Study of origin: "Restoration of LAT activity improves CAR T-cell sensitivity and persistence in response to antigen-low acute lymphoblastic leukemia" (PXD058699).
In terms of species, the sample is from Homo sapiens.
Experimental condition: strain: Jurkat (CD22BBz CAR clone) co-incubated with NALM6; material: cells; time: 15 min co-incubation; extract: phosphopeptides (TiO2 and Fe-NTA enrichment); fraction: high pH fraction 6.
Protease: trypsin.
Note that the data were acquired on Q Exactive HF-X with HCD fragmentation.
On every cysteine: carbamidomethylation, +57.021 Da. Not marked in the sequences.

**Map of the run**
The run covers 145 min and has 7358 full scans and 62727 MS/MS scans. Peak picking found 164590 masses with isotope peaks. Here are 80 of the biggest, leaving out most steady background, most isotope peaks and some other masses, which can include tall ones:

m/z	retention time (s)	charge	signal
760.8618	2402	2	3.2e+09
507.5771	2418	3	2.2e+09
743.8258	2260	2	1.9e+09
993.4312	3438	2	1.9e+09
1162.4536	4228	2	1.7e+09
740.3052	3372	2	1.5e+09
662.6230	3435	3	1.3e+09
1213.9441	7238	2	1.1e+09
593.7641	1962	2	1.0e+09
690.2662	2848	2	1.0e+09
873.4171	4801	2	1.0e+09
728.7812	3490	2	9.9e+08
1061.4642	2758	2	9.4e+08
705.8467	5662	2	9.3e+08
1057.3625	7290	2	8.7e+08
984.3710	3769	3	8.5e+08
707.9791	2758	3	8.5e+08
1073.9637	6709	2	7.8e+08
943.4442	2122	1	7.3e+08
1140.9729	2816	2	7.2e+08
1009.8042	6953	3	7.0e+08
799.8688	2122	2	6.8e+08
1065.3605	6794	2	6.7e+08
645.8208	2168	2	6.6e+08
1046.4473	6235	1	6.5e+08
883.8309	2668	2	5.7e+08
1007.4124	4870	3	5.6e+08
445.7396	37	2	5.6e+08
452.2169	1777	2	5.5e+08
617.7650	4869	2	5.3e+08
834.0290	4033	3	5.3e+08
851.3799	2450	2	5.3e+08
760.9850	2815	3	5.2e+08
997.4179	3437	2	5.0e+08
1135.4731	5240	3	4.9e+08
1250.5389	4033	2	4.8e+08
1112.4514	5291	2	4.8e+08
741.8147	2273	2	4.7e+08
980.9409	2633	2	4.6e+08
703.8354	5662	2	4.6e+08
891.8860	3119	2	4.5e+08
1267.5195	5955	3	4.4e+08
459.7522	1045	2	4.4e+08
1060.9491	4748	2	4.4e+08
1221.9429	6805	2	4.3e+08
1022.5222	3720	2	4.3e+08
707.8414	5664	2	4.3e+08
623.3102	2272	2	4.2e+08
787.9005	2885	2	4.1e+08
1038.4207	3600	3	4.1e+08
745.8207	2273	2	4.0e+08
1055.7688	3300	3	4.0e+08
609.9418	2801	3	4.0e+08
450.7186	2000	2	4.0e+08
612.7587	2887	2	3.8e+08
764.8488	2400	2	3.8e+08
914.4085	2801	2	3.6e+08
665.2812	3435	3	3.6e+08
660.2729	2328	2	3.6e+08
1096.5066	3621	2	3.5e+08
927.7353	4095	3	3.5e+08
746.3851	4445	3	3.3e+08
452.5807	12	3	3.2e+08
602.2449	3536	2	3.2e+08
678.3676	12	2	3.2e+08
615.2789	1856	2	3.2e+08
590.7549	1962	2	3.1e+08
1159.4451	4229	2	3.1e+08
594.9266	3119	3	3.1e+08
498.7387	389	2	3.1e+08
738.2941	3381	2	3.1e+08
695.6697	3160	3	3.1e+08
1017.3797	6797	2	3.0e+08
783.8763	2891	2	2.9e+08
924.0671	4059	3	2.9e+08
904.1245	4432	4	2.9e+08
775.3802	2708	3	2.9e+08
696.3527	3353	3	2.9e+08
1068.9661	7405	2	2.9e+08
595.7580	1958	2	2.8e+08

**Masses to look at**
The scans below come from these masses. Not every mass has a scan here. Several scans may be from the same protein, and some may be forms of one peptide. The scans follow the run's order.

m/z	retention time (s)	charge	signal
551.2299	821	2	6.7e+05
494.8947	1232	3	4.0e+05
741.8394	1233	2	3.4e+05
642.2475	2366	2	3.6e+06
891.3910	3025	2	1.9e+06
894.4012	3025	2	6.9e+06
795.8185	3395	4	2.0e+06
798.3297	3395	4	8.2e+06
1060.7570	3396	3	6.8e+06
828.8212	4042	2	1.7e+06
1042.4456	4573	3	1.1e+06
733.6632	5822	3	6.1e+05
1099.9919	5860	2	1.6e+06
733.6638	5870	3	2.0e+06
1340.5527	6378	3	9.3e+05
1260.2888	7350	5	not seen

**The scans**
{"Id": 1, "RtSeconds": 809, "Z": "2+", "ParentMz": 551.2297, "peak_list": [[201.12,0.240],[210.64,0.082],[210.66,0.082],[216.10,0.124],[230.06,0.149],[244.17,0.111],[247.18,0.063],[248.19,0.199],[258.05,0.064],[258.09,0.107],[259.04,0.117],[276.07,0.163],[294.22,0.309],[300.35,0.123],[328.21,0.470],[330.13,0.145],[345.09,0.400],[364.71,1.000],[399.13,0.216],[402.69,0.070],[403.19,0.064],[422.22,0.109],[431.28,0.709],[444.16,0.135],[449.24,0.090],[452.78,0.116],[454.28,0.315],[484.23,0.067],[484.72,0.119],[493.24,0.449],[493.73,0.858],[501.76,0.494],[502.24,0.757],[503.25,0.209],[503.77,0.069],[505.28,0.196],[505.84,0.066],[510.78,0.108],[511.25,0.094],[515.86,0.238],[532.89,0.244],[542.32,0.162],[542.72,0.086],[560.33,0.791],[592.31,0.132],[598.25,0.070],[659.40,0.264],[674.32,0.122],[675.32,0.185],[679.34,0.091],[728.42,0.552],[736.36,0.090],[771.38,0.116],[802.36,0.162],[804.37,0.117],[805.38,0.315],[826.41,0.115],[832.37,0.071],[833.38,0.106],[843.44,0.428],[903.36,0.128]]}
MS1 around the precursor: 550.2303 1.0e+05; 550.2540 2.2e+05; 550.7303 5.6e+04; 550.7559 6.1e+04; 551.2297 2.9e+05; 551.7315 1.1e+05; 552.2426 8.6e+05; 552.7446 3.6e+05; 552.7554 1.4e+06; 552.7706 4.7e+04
Assignment: CDS[Phospho]VEHLR[Label:13C(6)] - very strong, 99%
Protein: SH3 domain-binding protein 5-like (SH3BP5L, Q7L8J4)
Fragment assignments:
258.05,b2-H2O+
276.07,b2+
294.22,y2+
345.09,b3-H3PO4+
364.71,y6-H3PO4++
422.22,y7-H3PO4++
431.28,y3+
444.16,b4-H3PO4+
502.24,parent-H3PO4++
542.32,y4-H2O+
542.72,parent-NH3++
560.33,y4+
659.40,y5+
728.42,y6-H3PO4+
843.44,y7-H3PO4+

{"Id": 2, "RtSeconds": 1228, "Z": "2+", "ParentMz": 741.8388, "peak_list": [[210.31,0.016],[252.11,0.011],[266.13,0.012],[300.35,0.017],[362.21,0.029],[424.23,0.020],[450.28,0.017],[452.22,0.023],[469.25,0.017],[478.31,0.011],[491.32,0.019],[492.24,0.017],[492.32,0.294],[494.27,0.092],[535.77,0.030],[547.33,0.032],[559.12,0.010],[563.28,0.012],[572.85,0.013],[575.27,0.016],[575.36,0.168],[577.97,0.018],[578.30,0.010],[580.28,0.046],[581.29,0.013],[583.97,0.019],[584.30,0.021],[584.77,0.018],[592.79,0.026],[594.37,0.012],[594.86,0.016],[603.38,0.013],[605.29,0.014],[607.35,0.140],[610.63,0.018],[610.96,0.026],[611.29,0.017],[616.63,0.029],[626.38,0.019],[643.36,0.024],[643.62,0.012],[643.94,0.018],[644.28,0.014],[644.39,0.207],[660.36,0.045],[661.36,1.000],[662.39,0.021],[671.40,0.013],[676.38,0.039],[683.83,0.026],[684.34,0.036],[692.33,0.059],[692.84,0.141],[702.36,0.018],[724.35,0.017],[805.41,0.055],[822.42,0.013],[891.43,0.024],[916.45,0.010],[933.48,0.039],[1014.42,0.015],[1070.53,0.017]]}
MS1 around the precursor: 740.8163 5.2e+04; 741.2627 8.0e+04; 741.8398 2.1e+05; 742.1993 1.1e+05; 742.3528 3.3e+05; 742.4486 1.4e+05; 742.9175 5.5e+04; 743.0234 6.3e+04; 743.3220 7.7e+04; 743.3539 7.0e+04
Assignment: SINHQIES[Phospho]PSER[Label:13C(6)] - very strong, 99%
Protein: LIM and calponin homology domains-containing protein 1 (LIMCH1, Q9UPQ0)
Fragment assignments:
424.23,a4+
452.22,b4+
494.27,y4+
535.77,y9-H3PO4++
563.28,y5-H3PO4+
580.28,b5+
584.77,y9++
592.79,y10-H3PO4++
692.33,y6-H3PO4+
692.84,parent-H3PO4++
805.41,y7-H3PO4+
822.42,b7+
891.43,b8-H3PO4+
933.48,y8-H3PO4+
1014.42,y8-NH3+
1070.53,y9-H3PO4+

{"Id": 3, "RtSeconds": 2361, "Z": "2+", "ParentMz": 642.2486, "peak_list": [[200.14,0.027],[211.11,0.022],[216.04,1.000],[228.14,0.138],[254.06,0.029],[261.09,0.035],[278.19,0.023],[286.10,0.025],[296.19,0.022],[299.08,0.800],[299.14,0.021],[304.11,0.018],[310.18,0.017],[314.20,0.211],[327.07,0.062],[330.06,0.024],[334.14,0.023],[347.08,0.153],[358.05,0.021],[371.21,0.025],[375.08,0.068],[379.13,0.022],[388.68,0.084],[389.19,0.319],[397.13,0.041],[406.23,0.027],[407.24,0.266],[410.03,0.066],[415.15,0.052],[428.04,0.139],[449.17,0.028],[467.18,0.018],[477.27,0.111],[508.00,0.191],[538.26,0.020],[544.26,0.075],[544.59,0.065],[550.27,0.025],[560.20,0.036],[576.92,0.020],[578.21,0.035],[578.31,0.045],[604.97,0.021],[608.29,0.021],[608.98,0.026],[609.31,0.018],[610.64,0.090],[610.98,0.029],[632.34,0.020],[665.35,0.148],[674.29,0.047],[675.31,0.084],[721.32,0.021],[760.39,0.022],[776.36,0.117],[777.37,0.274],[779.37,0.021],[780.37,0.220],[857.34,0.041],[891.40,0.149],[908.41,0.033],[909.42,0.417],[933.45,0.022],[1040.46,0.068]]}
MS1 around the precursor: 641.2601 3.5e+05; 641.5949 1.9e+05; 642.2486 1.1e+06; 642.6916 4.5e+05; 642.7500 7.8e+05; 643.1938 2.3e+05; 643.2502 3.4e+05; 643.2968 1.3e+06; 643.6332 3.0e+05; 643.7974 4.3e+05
Assignment: Y[Phospho]MEDSTYYK[Label:2H(4)] - very strong, 99%
Protein: Focal adhesion kinase 1 (PTK2, Q05397)
Fragment assignments:
216.04,a1+
261.09,internal-ME
286.10,internal-DST-H2O
296.19,y2-H2O+
304.11,internal-DST
314.20,y2+
347.08,a2+
375.08,b2+
467.18,internal-DSTY
477.27,y3+
578.31,y4+
665.35,y5+
780.37,y6+
891.40,y7-H2O+
909.42,y7+
1040.46,y8+

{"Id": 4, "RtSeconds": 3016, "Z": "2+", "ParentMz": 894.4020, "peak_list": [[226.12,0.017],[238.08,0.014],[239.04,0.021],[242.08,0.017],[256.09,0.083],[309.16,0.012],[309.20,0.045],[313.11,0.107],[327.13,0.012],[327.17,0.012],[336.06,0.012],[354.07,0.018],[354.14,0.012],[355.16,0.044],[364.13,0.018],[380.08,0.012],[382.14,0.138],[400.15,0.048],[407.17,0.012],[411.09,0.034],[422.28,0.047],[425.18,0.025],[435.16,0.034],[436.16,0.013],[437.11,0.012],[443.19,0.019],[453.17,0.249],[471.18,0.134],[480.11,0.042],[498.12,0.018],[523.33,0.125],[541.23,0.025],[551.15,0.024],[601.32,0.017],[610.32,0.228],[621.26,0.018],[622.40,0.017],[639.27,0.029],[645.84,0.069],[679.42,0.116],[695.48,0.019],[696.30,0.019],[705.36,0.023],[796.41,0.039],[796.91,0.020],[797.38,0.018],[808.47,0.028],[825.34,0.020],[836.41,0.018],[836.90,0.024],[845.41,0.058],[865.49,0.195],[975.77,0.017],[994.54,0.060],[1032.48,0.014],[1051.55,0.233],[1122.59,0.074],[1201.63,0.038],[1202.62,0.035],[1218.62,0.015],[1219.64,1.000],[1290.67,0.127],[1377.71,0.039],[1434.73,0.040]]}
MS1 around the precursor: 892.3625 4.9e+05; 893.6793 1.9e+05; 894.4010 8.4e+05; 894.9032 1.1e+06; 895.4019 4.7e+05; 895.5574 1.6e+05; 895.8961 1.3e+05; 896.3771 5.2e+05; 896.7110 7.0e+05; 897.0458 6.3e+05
Assignment: S[Phospho]ADGSAPAGEGEGVTLQR[Label:13C(6)] - very strong, 99%
Protein: Large neutral amino acids transporter small subunit 1 (SLC7A5, Q01650)
Fragment assignments:
226.12,internal-PAG
239.04,b2+
256.09,b3-H3PO4+
309.20,y2+
313.11,b4-H3PO4+
327.17,internal-SAPA
336.06,b3-H2O+
354.07,b3+
355.16,internal-PAGE
400.15,b5-H3PO4+
411.09,b4+
422.28,y3+
471.18,b6-H3PO4+
480.11,b5-H2O+
498.12,b5+
523.33,y4+
541.23,internal-PAGEGE
551.15,b6-H2O+
601.32,y12-H2O++
610.32,y12++
622.40,y5+
639.27,b8-H3PO4+
645.84,y13++
679.42,y6+
696.30,b9-H3PO4+
808.47,y7+
825.34,b10-H3PO4+
845.41,parent-H3PO4++
865.49,y8+
994.54,y9+
1051.55,y10+
1122.59,y11+
1201.63,y12-H2O+
1202.62,y12-NH3+
1219.64,y12+
1290.67,y13+
1377.71,y14+
1434.73,y15+

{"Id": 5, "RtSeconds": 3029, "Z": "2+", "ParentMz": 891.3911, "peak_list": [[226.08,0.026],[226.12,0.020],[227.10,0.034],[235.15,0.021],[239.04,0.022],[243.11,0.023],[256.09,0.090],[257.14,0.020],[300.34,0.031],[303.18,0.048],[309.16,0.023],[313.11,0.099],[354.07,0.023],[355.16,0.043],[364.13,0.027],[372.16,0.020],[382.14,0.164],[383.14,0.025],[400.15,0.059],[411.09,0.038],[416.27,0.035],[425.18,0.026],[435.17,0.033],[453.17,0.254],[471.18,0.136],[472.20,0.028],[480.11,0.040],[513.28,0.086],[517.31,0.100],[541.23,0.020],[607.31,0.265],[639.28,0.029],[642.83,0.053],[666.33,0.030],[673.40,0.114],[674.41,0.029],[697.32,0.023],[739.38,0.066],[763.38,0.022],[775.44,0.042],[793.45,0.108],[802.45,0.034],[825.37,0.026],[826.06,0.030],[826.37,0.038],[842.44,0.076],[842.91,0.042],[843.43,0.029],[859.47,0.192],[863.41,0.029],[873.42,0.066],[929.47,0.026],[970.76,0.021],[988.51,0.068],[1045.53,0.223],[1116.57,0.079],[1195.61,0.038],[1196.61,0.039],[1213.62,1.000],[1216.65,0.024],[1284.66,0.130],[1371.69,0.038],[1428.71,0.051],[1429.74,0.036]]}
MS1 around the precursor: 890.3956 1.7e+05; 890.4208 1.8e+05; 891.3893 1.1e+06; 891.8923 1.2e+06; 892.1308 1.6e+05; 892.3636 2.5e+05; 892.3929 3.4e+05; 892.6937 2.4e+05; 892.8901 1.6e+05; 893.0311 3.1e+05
Relative to scan 4, this peptide measures about 6.02 Da lighter. Shared peaks include that scan's b2+, b3+ and b4+. Moved by the same mass: that scan's y2+ to 303.18, y3+ to 416.27, y4+ to 517.31, y6+ to 673.40, y7+ to 802.45.
Assignment: S[Phospho]ADGSAPAGEGEGVTLQR - very strong, 99%
Protein: Large neutral amino acids transporter small subunit 1 (SLC7A5, Q01650)
Fragment assignments:
226.12,internal-PAG
239.04,b2+
256.09,b3-H3PO4+
303.18,y2+
313.11,b4-H3PO4+
354.07,b3+
355.16,internal-PAGE
400.15,b5-H3PO4+
411.09,b4+
416.27,y3+
471.18,b6-H3PO4+
480.11,b5-H2O+
517.31,y4+
607.31,y12++
642.83,y13++
673.40,y6+
802.45,y7+
842.44,y8-NH3+
859.47,y8+
988.51,y9+
1045.53,y10+
1116.57,y11+
1195.61,y12-H2O+
1196.61,y12-H2O+ isotope
1213.62,y12+
1284.66,y13+
1371.69,y14+
1428.71,y15+

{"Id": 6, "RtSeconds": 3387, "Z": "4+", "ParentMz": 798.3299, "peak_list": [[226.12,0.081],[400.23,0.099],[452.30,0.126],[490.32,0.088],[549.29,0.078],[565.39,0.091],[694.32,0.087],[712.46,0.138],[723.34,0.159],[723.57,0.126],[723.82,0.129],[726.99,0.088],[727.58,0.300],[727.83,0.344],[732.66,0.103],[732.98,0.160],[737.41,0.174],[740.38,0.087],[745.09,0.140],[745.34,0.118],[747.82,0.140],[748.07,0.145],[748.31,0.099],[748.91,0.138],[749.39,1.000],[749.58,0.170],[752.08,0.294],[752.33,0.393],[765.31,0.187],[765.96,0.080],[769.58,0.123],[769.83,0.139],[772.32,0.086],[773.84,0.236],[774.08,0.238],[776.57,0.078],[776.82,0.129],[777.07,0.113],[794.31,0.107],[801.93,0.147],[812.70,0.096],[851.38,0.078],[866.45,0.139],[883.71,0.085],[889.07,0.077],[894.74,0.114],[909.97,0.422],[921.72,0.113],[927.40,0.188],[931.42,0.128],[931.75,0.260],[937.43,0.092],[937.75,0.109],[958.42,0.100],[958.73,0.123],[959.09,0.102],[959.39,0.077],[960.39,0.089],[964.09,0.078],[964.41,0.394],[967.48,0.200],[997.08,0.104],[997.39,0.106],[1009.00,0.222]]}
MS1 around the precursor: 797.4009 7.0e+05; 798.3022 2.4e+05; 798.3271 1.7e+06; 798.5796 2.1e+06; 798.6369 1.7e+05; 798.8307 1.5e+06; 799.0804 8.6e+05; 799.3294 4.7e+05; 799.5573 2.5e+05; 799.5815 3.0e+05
Assignment: S[Phospho]PQNDDHSDT[Phospho]DSEENR[Label:13C(6)]DNQQFLTTVK[Label:2H(4)] - very weak, 35%; alternatively S[Phospho]PQNDDHS[Phospho]DTDSEENR[Label:13C(6)]DNQQFLTTVK[Label:2H(4)] - very weak, 30%; alternatively SPQNDDHS[Phospho]DT[Phospho]DSEENR[Label:13C(6)]DNQQFLTTVK[Label:2H(4)] - very weak, 20%
Protein: Poly(ADP-ribose) glycohydrolase (PARG, Q86W56)
Fragment assignments for the leading candidate:
452.30,y4+
565.39,y5+
712.46,y6+
737.41,y12++
773.84,parent-H3PO4++++
774.08,parent-H3PO4++++ isotope
801.93,y13++
866.45,y14++
909.97,y15++
967.48,y16++
1009.00,y17-H3PO4++

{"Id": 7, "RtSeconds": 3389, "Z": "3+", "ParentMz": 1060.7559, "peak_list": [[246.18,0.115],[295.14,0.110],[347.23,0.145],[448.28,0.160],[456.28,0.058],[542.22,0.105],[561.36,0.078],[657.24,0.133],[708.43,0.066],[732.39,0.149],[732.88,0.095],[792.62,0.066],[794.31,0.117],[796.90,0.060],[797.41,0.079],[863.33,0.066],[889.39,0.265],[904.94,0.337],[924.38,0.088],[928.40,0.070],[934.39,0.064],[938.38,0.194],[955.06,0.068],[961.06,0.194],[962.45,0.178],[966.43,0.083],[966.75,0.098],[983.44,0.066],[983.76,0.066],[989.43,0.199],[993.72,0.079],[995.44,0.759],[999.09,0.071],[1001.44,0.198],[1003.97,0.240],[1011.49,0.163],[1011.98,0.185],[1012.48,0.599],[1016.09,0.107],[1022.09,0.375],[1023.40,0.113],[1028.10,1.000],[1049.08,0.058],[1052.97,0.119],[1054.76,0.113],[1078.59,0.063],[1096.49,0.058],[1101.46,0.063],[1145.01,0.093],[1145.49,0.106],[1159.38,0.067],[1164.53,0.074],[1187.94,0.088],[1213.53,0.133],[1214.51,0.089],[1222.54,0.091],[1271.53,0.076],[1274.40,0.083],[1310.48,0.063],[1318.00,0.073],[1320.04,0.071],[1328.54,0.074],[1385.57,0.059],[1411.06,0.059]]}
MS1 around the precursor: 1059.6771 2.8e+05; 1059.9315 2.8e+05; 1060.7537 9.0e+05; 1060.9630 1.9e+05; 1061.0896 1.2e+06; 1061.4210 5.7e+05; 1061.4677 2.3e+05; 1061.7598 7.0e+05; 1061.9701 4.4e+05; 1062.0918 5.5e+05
Assignment: SPQNDDHS[Phospho]DT[Phospho]DSEENRDNQQFLTTVK - very strong, 98%
Protein: Poly(ADP-ribose) glycohydrolase (PARG, Q86W56)
Fragment assignments:
246.18,y2+
295.14,b3-H2O+
347.23,y3+
448.28,y4+
542.22,b5+
561.36,y5+
657.24,b6+
708.43,y6+
732.39,y12++
794.31,b7+
796.90,y13++
797.41,y13++ isotope
863.33,b8-H3PO4+
904.94,y15++
962.45,y16++
1003.97,y17-H3PO4++
1028.10,parent-H3PO4+++
1052.97,y17++
1054.76,parent-H2O+++
1078.59,y9+
1101.46,y18-H2O++
1159.38,b10-H3PO4+
1187.94,b20-H3PO4++
1213.53,y20-H3PO4++
1274.40,b11-H3PO4+
1318.00,b22-H3PO4++
1328.54,y22-H3PO4++
1385.57,y23-H3PO4++

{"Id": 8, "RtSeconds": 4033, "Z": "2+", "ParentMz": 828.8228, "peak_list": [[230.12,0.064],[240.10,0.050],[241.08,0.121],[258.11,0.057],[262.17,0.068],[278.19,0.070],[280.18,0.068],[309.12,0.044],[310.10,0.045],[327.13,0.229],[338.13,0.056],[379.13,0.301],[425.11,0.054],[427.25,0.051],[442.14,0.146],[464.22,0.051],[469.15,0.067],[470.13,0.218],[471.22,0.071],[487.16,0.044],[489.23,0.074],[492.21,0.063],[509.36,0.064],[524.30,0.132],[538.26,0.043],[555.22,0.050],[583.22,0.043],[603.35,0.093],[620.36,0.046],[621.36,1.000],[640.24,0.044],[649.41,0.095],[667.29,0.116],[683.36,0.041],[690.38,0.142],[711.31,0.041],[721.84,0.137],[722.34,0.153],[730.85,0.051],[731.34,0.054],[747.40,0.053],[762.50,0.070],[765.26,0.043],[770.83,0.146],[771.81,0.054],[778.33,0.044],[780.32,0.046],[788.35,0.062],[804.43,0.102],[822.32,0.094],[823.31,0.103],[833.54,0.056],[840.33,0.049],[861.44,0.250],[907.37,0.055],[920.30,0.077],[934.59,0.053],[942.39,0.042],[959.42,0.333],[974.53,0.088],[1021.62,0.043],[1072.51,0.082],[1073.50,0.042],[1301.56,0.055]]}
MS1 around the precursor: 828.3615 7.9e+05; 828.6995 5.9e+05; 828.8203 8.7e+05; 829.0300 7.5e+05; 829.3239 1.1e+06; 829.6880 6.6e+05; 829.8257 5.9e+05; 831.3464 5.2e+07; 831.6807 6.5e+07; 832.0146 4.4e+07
Assignment: QES[Phospho]CLGNS[Phospho]PPFEK[Label:2H(4)] - very strong, 99%
Protein: Poly(ADP-ribose) glycohydrolase (PARG, Q86W56)
Fragment assignments:
230.12,a2+
240.10,b2-H2O+
241.08,b2-NH3+
258.11,b2+
262.17,y2-H2O+
280.18,y2+
327.13,b3-H3PO4+
425.11,b3+
427.25,y3+
471.22,internal-PPFE
487.16,b4-H3PO4+
524.30,y4+
603.35,y5-H2O+
621.36,y5+
690.38,y6-H3PO4+
788.35,y6+
804.43,y7-H3PO4+
861.44,y8-H3PO4+
942.39,y8-NH3+
959.42,y8+
974.53,y9-H3PO4+
1072.51,y9+
1301.56,y11-H3PO4+

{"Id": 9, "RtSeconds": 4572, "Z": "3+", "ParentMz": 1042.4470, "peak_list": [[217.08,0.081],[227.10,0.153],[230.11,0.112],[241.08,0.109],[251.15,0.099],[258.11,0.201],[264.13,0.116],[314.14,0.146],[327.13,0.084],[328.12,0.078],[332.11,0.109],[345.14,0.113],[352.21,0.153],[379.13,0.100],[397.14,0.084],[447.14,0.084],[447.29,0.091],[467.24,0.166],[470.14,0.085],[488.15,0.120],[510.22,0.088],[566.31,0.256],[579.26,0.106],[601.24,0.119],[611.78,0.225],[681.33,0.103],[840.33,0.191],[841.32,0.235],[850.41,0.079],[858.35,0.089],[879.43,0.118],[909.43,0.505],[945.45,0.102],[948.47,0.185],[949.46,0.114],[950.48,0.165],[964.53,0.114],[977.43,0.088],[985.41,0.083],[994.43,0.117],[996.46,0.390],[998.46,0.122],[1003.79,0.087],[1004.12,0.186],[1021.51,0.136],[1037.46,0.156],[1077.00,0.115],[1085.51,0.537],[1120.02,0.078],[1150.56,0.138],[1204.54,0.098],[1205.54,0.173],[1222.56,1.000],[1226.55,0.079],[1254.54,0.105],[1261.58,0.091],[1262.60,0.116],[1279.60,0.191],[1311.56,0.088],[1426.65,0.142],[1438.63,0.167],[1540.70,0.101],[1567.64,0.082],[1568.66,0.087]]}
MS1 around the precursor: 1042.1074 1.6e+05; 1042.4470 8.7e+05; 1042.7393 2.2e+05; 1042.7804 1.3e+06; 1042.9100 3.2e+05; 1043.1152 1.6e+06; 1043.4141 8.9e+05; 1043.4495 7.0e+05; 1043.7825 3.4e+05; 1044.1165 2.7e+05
Assignment: QESCLGNS[Phospho]PPFEK[Label:2H(4)]ESEPESPMDVDNSK[Label:2H(4)] - very strong, 99%
Protein: Poly(ADP-ribose) glycohydrolase (PARG, Q86W56)
Fragment assignments:
217.08,internal-ES
227.10,internal-EP
230.11,a2+
241.08,b2-NH3+
258.11,b2+
314.14,internal-SEP
327.13,b3-H2O+
328.12,b3-NH3+
345.14,b3+
352.21,y3+
467.24,y4+
488.15,b4-NH3+
566.31,y5+
611.78,y11++
681.33,y6+
850.41,y15++
858.35,b8-H3PO4+
909.43,y8+
996.46,y9+
1077.00,y19-NH3++
1085.51,y19++
1120.02,y20-H3PO4++
1204.54,y11-H2O+
1205.54,y11-NH3+
1222.56,y11+
1254.54,y22++
1438.63,y13+

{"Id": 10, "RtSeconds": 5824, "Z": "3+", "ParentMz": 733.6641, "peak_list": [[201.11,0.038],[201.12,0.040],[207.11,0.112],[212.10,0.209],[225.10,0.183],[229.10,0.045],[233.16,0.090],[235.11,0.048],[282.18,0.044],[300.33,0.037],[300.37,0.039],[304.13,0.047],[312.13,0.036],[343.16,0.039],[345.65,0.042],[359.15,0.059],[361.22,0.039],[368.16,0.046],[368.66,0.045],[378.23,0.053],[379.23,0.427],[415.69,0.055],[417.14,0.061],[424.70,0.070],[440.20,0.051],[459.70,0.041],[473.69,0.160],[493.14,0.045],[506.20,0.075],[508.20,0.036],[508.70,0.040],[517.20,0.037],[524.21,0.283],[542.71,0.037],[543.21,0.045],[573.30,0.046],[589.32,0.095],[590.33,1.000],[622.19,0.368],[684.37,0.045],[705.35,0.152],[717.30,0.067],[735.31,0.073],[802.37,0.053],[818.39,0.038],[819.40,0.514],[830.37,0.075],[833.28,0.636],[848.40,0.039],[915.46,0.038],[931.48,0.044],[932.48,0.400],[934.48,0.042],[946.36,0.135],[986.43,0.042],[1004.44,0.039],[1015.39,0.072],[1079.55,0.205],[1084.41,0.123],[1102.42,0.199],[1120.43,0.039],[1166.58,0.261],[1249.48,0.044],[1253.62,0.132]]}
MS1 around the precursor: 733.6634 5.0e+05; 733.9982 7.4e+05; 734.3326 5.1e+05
Assignment: SHST[Phospho]EPNLSSFLNDPNPMK[Label:2H(4)] - weak, 55%; alternatively SHS[Phospho]TEPNLSSFLNDPNPMK[Label:2H(4)] - weak, 40%
Protein: LIM and calponin homology domains-containing protein 1 (LIMCH1, Q9UPQ0)
Fragment assignments for the leading candidate:
201.11,internal-PM-CO
201.12,internal-LS
207.11,internal-SF-CO
212.10,internal-PN
225.10,b2+
229.10,internal-PM
235.11,internal-SF
282.18,y2+
312.13,b3+
361.22,y3-H2O+
368.16,b7-H3PO4++
379.23,y3+
417.14,b7++
424.70,b8-H3PO4++
440.20,internal-PNPM
473.69,b8++
493.14,b4+
508.20,b9-H2O++
517.20,b9++
524.21,b5-H3PO4+
573.30,y5-NH3+
590.33,y5+
622.19,b5+
705.35,y6+
735.31,b7-H3PO4+
802.37,y7-NH3+
819.40,y7+
833.28,b7+
915.46,y8-NH3+
932.48,y8+
946.36,b8+
1015.39,b9-H2O+
1079.55,y9+
1102.42,b10-H2O+
1120.43,b10+
1166.58,y10+
1249.48,b11-H2O+
1253.62,y11+

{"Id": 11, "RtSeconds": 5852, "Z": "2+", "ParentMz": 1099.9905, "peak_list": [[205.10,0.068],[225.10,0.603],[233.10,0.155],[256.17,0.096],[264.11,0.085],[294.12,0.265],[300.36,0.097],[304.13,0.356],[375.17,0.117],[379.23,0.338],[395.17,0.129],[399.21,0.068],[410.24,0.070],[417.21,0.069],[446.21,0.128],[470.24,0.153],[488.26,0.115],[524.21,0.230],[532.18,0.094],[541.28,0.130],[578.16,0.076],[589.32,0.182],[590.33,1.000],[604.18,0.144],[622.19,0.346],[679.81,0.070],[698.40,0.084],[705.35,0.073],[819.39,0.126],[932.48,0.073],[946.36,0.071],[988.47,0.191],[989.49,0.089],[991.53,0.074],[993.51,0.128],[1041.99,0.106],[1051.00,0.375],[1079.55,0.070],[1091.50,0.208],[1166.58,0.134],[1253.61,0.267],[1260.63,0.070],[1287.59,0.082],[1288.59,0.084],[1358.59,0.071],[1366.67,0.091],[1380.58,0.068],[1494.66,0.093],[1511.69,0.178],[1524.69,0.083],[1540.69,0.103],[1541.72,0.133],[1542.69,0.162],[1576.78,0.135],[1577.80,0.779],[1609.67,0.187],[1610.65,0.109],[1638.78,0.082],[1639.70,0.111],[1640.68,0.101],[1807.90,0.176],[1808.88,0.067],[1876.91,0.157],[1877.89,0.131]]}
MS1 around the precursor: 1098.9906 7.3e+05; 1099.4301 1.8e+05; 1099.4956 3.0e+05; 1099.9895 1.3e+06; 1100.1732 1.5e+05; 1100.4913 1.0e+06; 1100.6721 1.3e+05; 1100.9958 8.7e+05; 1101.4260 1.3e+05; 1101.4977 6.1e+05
Assignment: SHS[Phospho]TEPNLSSFLNDPNPMK[Label:2H(4)] - strong, 95%
Protein: LIM and calponin homology domains-containing protein 1 (LIMCH1, Q9UPQ0)
Fragment assignments:
225.10,b2+
294.12,b3-H3PO4+
379.23,y3+
395.17,b4-H3PO4+
524.21,b5-H3PO4+
590.33,y5+
604.18,b5-H2O+
622.19,b5+
705.35,y6+
819.39,y7+
932.48,y8+
946.36,b8+
1051.00,parent-H3PO4++
1079.55,y9+
1091.50,parent-NH3++
1166.58,y10+
1253.61,y11+
1380.58,b12+
1494.66,b13+
1511.69,b14-H3PO4+
1577.80,y14+
1609.67,b14+
1807.90,y16+
1876.91,y17-H3PO4+

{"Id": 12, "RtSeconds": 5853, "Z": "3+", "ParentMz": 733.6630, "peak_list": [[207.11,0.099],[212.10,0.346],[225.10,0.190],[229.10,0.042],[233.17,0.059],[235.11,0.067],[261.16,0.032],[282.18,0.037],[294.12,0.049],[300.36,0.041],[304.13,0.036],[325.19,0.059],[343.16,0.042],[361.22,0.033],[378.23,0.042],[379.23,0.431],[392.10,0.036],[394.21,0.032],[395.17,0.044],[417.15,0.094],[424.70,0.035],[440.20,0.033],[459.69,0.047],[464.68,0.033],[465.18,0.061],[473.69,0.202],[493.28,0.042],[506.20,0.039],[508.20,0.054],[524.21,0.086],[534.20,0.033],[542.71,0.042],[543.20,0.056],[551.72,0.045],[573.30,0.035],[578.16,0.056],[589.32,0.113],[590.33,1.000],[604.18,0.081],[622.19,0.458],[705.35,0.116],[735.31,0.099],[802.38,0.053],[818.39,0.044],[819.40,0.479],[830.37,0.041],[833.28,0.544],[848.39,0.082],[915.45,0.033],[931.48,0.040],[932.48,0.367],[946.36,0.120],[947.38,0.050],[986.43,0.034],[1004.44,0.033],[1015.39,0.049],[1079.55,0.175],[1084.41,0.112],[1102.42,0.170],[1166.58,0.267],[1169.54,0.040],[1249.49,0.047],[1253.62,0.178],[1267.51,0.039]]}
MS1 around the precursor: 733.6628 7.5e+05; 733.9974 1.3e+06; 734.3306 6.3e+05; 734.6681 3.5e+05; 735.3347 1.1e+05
Same neutral mass as scan 11, in a different charge state and at about the same time. The peaks in common include scan 11's y3+, y5+, y6+, y7+, y8+, y9+, y10+ and y11+.
Assignment: SHS[Phospho]TEPNLSSFLNDPNPMK[Label:2H(4)] - very strong, 98%
Protein: LIM and calponin homology domains-containing protein 1 (LIMCH1, Q9UPQ0)
Fragment assignments:
207.11,internal-SF-CO
212.10,internal-PN
225.10,b2+
229.10,internal-PM
233.17,internal-FL-CO
235.11,internal-SF
261.16,internal-FL
282.18,y2+
294.12,b3-H3PO4+
325.19,internal-PNL
343.16,internal-LND
361.22,y3-H2O+
379.23,y3+
392.10,b3+
417.15,b7++
424.70,b8-H3PO4++
440.20,internal-PNPM
464.68,b8-H2O++
465.18,b8-NH3++
473.69,b8++
493.28,y4+
508.20,b9-H2O++
524.21,b5-H3PO4+
551.72,b10-H2O++
573.30,y5-NH3+
590.33,y5+
604.18,b5-H2O+
622.19,b5+
705.35,y6+
735.31,b7-H3PO4+
819.40,y7+
833.28,b7+
848.39,b8-H3PO4+
915.45,y8-NH3+
932.48,y8+
946.36,b8+
1015.39,b9-H2O+
1079.55,y9+
1102.42,b10-H2O+
1166.58,y10+
1249.49,b11-H2O+
1253.62,y11+
1267.51,b11+

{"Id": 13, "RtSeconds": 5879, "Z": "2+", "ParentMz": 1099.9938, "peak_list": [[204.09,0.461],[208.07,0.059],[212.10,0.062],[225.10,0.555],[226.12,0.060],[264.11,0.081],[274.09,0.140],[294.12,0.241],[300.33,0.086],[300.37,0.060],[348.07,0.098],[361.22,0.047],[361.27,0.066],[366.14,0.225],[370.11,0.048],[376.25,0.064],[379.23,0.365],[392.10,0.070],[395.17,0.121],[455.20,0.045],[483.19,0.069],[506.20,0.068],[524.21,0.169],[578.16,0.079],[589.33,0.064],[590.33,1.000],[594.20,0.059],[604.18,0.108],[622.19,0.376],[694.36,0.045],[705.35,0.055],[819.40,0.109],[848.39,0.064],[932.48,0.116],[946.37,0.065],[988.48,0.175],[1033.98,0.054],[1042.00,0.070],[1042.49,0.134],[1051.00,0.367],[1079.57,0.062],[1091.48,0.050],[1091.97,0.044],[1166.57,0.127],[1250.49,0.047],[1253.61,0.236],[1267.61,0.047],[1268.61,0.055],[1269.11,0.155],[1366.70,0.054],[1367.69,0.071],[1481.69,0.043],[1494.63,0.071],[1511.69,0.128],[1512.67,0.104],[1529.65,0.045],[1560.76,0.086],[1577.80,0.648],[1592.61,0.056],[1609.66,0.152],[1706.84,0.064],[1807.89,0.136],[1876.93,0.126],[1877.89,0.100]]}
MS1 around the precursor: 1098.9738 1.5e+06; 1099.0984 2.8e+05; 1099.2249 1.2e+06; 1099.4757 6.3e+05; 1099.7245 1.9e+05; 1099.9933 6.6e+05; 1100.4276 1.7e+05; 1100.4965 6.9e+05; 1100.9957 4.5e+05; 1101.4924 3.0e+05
Same neutral mass as scan 12, at another charge and at about the same time. Recurring here: scan 12's b5+, b8+, y3+, y5+, y6+, y7+, y8+ and y11+.
Assignment: SHS[Phospho]TEPNLSSFLNDPNPMK[Label:2H(4)] - very strong, 99%
Protein: LIM and calponin homology domains-containing protein 1 (LIMCH1, Q9UPQ0)
Fragment assignments:
212.10,internal-PN
225.10,b2+
294.12,b3-H3PO4+
361.22,y3-H2O+
379.23,y3+
392.10,b3+
395.17,b4-H3PO4+
524.21,b5-H3PO4+
590.33,y5+
594.20,a5+
604.18,b5-H2O+
622.19,b5+
705.35,y6+
819.40,y7+
848.39,b8-H3PO4+
932.48,y8+
946.37,b8+
1051.00,parent-H3PO4++
1091.48,parent-NH3++
1253.61,y11+
1366.70,y12+
1494.63,b13+
1511.69,b14-H3PO4+
1560.76,y14-NH3+
1577.80,y14+
1609.66,b14+
1706.84,y15+
1807.89,y16+
1876.93,y17-H3PO4+

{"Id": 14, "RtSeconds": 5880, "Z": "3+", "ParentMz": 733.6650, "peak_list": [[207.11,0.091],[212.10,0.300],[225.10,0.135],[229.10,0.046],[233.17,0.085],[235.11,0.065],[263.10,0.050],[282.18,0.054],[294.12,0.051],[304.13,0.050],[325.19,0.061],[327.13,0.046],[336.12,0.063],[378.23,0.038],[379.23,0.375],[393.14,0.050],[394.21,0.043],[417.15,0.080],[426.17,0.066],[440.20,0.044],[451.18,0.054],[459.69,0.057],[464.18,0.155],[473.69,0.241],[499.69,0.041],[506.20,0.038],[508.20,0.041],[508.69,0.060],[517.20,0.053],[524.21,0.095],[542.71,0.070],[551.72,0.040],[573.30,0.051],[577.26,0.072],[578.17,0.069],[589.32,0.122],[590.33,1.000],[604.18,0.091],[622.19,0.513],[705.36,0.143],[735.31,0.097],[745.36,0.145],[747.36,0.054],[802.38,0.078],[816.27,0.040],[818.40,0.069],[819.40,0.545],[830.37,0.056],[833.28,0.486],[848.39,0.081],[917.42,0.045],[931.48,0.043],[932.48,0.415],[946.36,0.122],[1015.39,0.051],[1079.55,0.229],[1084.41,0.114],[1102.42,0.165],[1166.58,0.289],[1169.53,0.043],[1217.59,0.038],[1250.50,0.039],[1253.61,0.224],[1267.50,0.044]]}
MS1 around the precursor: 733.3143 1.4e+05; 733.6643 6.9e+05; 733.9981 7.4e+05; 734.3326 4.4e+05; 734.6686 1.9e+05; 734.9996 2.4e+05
The same neutral mass as scan 13, at another charge and at about the same time. Recurring here: scan 13's b5+, b8+, y3+, y5+, y6+, y7+, y8+ and y11+.
Assignment: SHS[Phospho]TEPNLSSFLNDPNPMK[Label:2H(4)] - strong, 95%
Protein: LIM and calponin homology domains-containing protein 1 (LIMCH1, Q9UPQ0)
Fragment assignments:
207.11,internal-SF-CO
212.10,internal-PN
225.10,b2+
229.10,internal-PM
235.11,internal-SF
282.18,y2+
294.12,b3-H3PO4+
325.19,internal-PNL
327.13,internal-NDP
379.23,y3+
417.15,b7++
440.20,internal-PNPM
473.69,b8++
508.20,b9-H2O++
508.69,b9-NH3++
517.20,b9++
524.21,b5-H3PO4+
551.72,b10-H2O++
573.30,y5-NH3+
590.33,y5+
604.18,b5-H2O+
622.19,b5+
705.36,y6+
735.31,b7-H3PO4+
819.40,y7+
833.28,b7+
848.39,b8-H3PO4+
932.48,y8+
946.36,b8+
1015.39,b9-H2O+
1079.55,y9+
1102.42,b10-H2O+
1166.58,y10+
1169.53,b11-H3PO4+
1253.61,y11+
1267.50,b11+

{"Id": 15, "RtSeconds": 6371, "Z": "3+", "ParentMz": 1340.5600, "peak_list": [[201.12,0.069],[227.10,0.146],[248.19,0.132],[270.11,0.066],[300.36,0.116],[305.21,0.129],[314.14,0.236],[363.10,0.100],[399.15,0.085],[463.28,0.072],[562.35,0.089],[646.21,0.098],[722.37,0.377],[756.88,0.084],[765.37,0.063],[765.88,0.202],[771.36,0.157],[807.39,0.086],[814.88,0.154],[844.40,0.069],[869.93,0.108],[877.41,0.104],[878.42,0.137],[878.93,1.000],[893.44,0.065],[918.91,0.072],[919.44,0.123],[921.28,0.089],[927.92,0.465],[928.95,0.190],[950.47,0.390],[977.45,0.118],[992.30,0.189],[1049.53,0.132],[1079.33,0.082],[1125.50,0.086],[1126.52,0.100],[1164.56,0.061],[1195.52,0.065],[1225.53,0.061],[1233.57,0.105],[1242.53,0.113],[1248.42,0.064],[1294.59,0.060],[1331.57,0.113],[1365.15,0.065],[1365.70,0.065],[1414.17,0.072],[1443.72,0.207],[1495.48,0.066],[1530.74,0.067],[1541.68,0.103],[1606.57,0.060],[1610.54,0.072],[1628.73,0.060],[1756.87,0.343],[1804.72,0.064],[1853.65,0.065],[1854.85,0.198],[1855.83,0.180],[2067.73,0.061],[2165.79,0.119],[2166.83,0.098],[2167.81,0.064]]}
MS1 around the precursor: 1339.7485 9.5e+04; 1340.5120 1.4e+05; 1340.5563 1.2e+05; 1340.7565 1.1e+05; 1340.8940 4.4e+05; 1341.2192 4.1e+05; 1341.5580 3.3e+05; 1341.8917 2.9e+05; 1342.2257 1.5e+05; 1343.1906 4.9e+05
Assignment: SCDPGEDCASCQQDEIDVVPESPLS[Phospho]DVGSEDVGTGPK[Label:2H(4)] - strong, 90%
Protein: Poly(ADP-ribose) glycohydrolase (PARG, Q86W56)
Fragment assignments:
227.10,internal-PE
248.19,y2+
270.11,internal-DPG
305.21,y3+
314.14,internal-PES
363.10,b3+
399.15,internal-DPGE
463.28,y5+
562.35,y6+
646.21,b6+
722.37,y15-H3PO4++
765.88,y16-H3PO4++
771.36,y15++
814.88,y16++
878.93,y18-H3PO4++
893.44,y9+
918.91,y18-H2O++
921.28,b8+
927.92,y18++
950.47,y10+
977.45,y19++
992.30,b9+
1049.53,y11+
1079.33,b10+
1164.56,y12+
1233.57,y13-H3PO4+
1331.57,y13+
1443.72,y15-H3PO4+
1495.48,b13+
1530.74,y16-H3PO4+
1541.68,y15+
1610.54,b14+
1628.73,y16+
1756.87,y18-H3PO4+
1854.85,y18+
2165.79,b19+

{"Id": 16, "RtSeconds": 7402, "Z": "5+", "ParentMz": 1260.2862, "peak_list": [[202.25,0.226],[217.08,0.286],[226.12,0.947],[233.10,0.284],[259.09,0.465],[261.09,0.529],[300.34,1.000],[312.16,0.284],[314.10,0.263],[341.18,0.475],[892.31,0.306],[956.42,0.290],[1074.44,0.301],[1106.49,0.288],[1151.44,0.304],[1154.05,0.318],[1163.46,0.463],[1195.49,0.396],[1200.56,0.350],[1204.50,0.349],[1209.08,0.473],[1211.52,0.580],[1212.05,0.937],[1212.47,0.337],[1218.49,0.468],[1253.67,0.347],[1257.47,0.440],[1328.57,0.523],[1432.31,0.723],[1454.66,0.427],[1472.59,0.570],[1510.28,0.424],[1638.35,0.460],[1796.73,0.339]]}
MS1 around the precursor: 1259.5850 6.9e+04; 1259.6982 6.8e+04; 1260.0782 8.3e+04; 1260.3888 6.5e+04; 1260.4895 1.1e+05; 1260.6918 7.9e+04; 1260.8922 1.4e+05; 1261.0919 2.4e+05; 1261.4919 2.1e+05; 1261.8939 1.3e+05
Assignment: unassigned

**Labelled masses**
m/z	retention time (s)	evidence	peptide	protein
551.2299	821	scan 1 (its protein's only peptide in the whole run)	CDS[Phospho]VEHLR[Label:13C(6)]	SH3BP5L (rests on one peptide)
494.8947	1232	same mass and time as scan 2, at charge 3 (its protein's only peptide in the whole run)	SINHQIES[Phospho]PSER[Label:13C(6)]	LIMCH1 (rests on one peptide)
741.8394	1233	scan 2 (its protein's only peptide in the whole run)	SINHQIES[Phospho]PSER[Label:13C(6)]	LIMCH1 (rests on one peptide)
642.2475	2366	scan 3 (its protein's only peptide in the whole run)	Y[Phospho]MEDSTYYK[Label:2H(4)]	PTK2 (rests on one peptide)
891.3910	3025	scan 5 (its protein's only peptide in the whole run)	S[Phospho]ADGSAPAGEGEGVTLQR	SLC7A5 (rests on one peptide)
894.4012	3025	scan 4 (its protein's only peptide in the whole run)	S[Phospho]ADGSAPAGEGEGVTLQR[Label:13C(6)]	SLC7A5 (rests on one peptide)
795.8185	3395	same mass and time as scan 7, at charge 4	SPQNDDHS[Phospho]DT[Phospho]DSEENRDNQQFLTTVK	PARG
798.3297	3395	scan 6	S[Phospho]PQNDDHSDT[Phospho]DSEENR[Label:13C(6)]DNQQFLTTVK[Label:2H(4)] (site uncertain)	PARG
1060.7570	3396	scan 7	SPQNDDHS[Phospho]DT[Phospho]DSEENRDNQQFLTTVK	PARG
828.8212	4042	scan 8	QES[Phospho]CLGNS[Phospho]PPFEK[Label:2H(4)]	PARG
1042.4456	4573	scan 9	QESCLGNS[Phospho]PPFEK[Label:2H(4)]ESEPESPMDVDNSK[Label:2H(4)]	PARG
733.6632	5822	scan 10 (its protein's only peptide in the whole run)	SHST[Phospho]EPNLSSFLNDPNPMK[Label:2H(4)] (site uncertain)	LIMCH1 (rests on one peptide)
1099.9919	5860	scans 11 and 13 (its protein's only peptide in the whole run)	SHS[Phospho]TEPNLSSFLNDPNPMK[Label:2H(4)]	LIMCH1 (rests on one peptide)
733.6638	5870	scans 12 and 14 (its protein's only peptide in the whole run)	SHS[Phospho]TEPNLSSFLNDPNPMK[Label:2H(4)]	LIMCH1 (rests on one peptide)
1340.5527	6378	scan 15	SCDPGEDCASCQQDEIDVVPESPLS[Phospho]DVGSEDVGTGPK[Label:2H(4)]	PARG
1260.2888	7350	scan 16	unlabelled	-

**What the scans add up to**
- Scans 2, 10, 11, 12, 13 and 14: 2 peptides of LIM and calponin homology domains-containing protein 1 (LIMCH1, Q9UPQ0). These scans cover residues 469-487 and 966-977 of its 1083 residues.
- Scans 6, 7, 8, 9 and 15: 4 peptides of Poly(ADP-ribose) glycohydrolase (PARG, Q86W56). These scans cover residues 190-215, 240-276 and 284-310 of its 976 residues.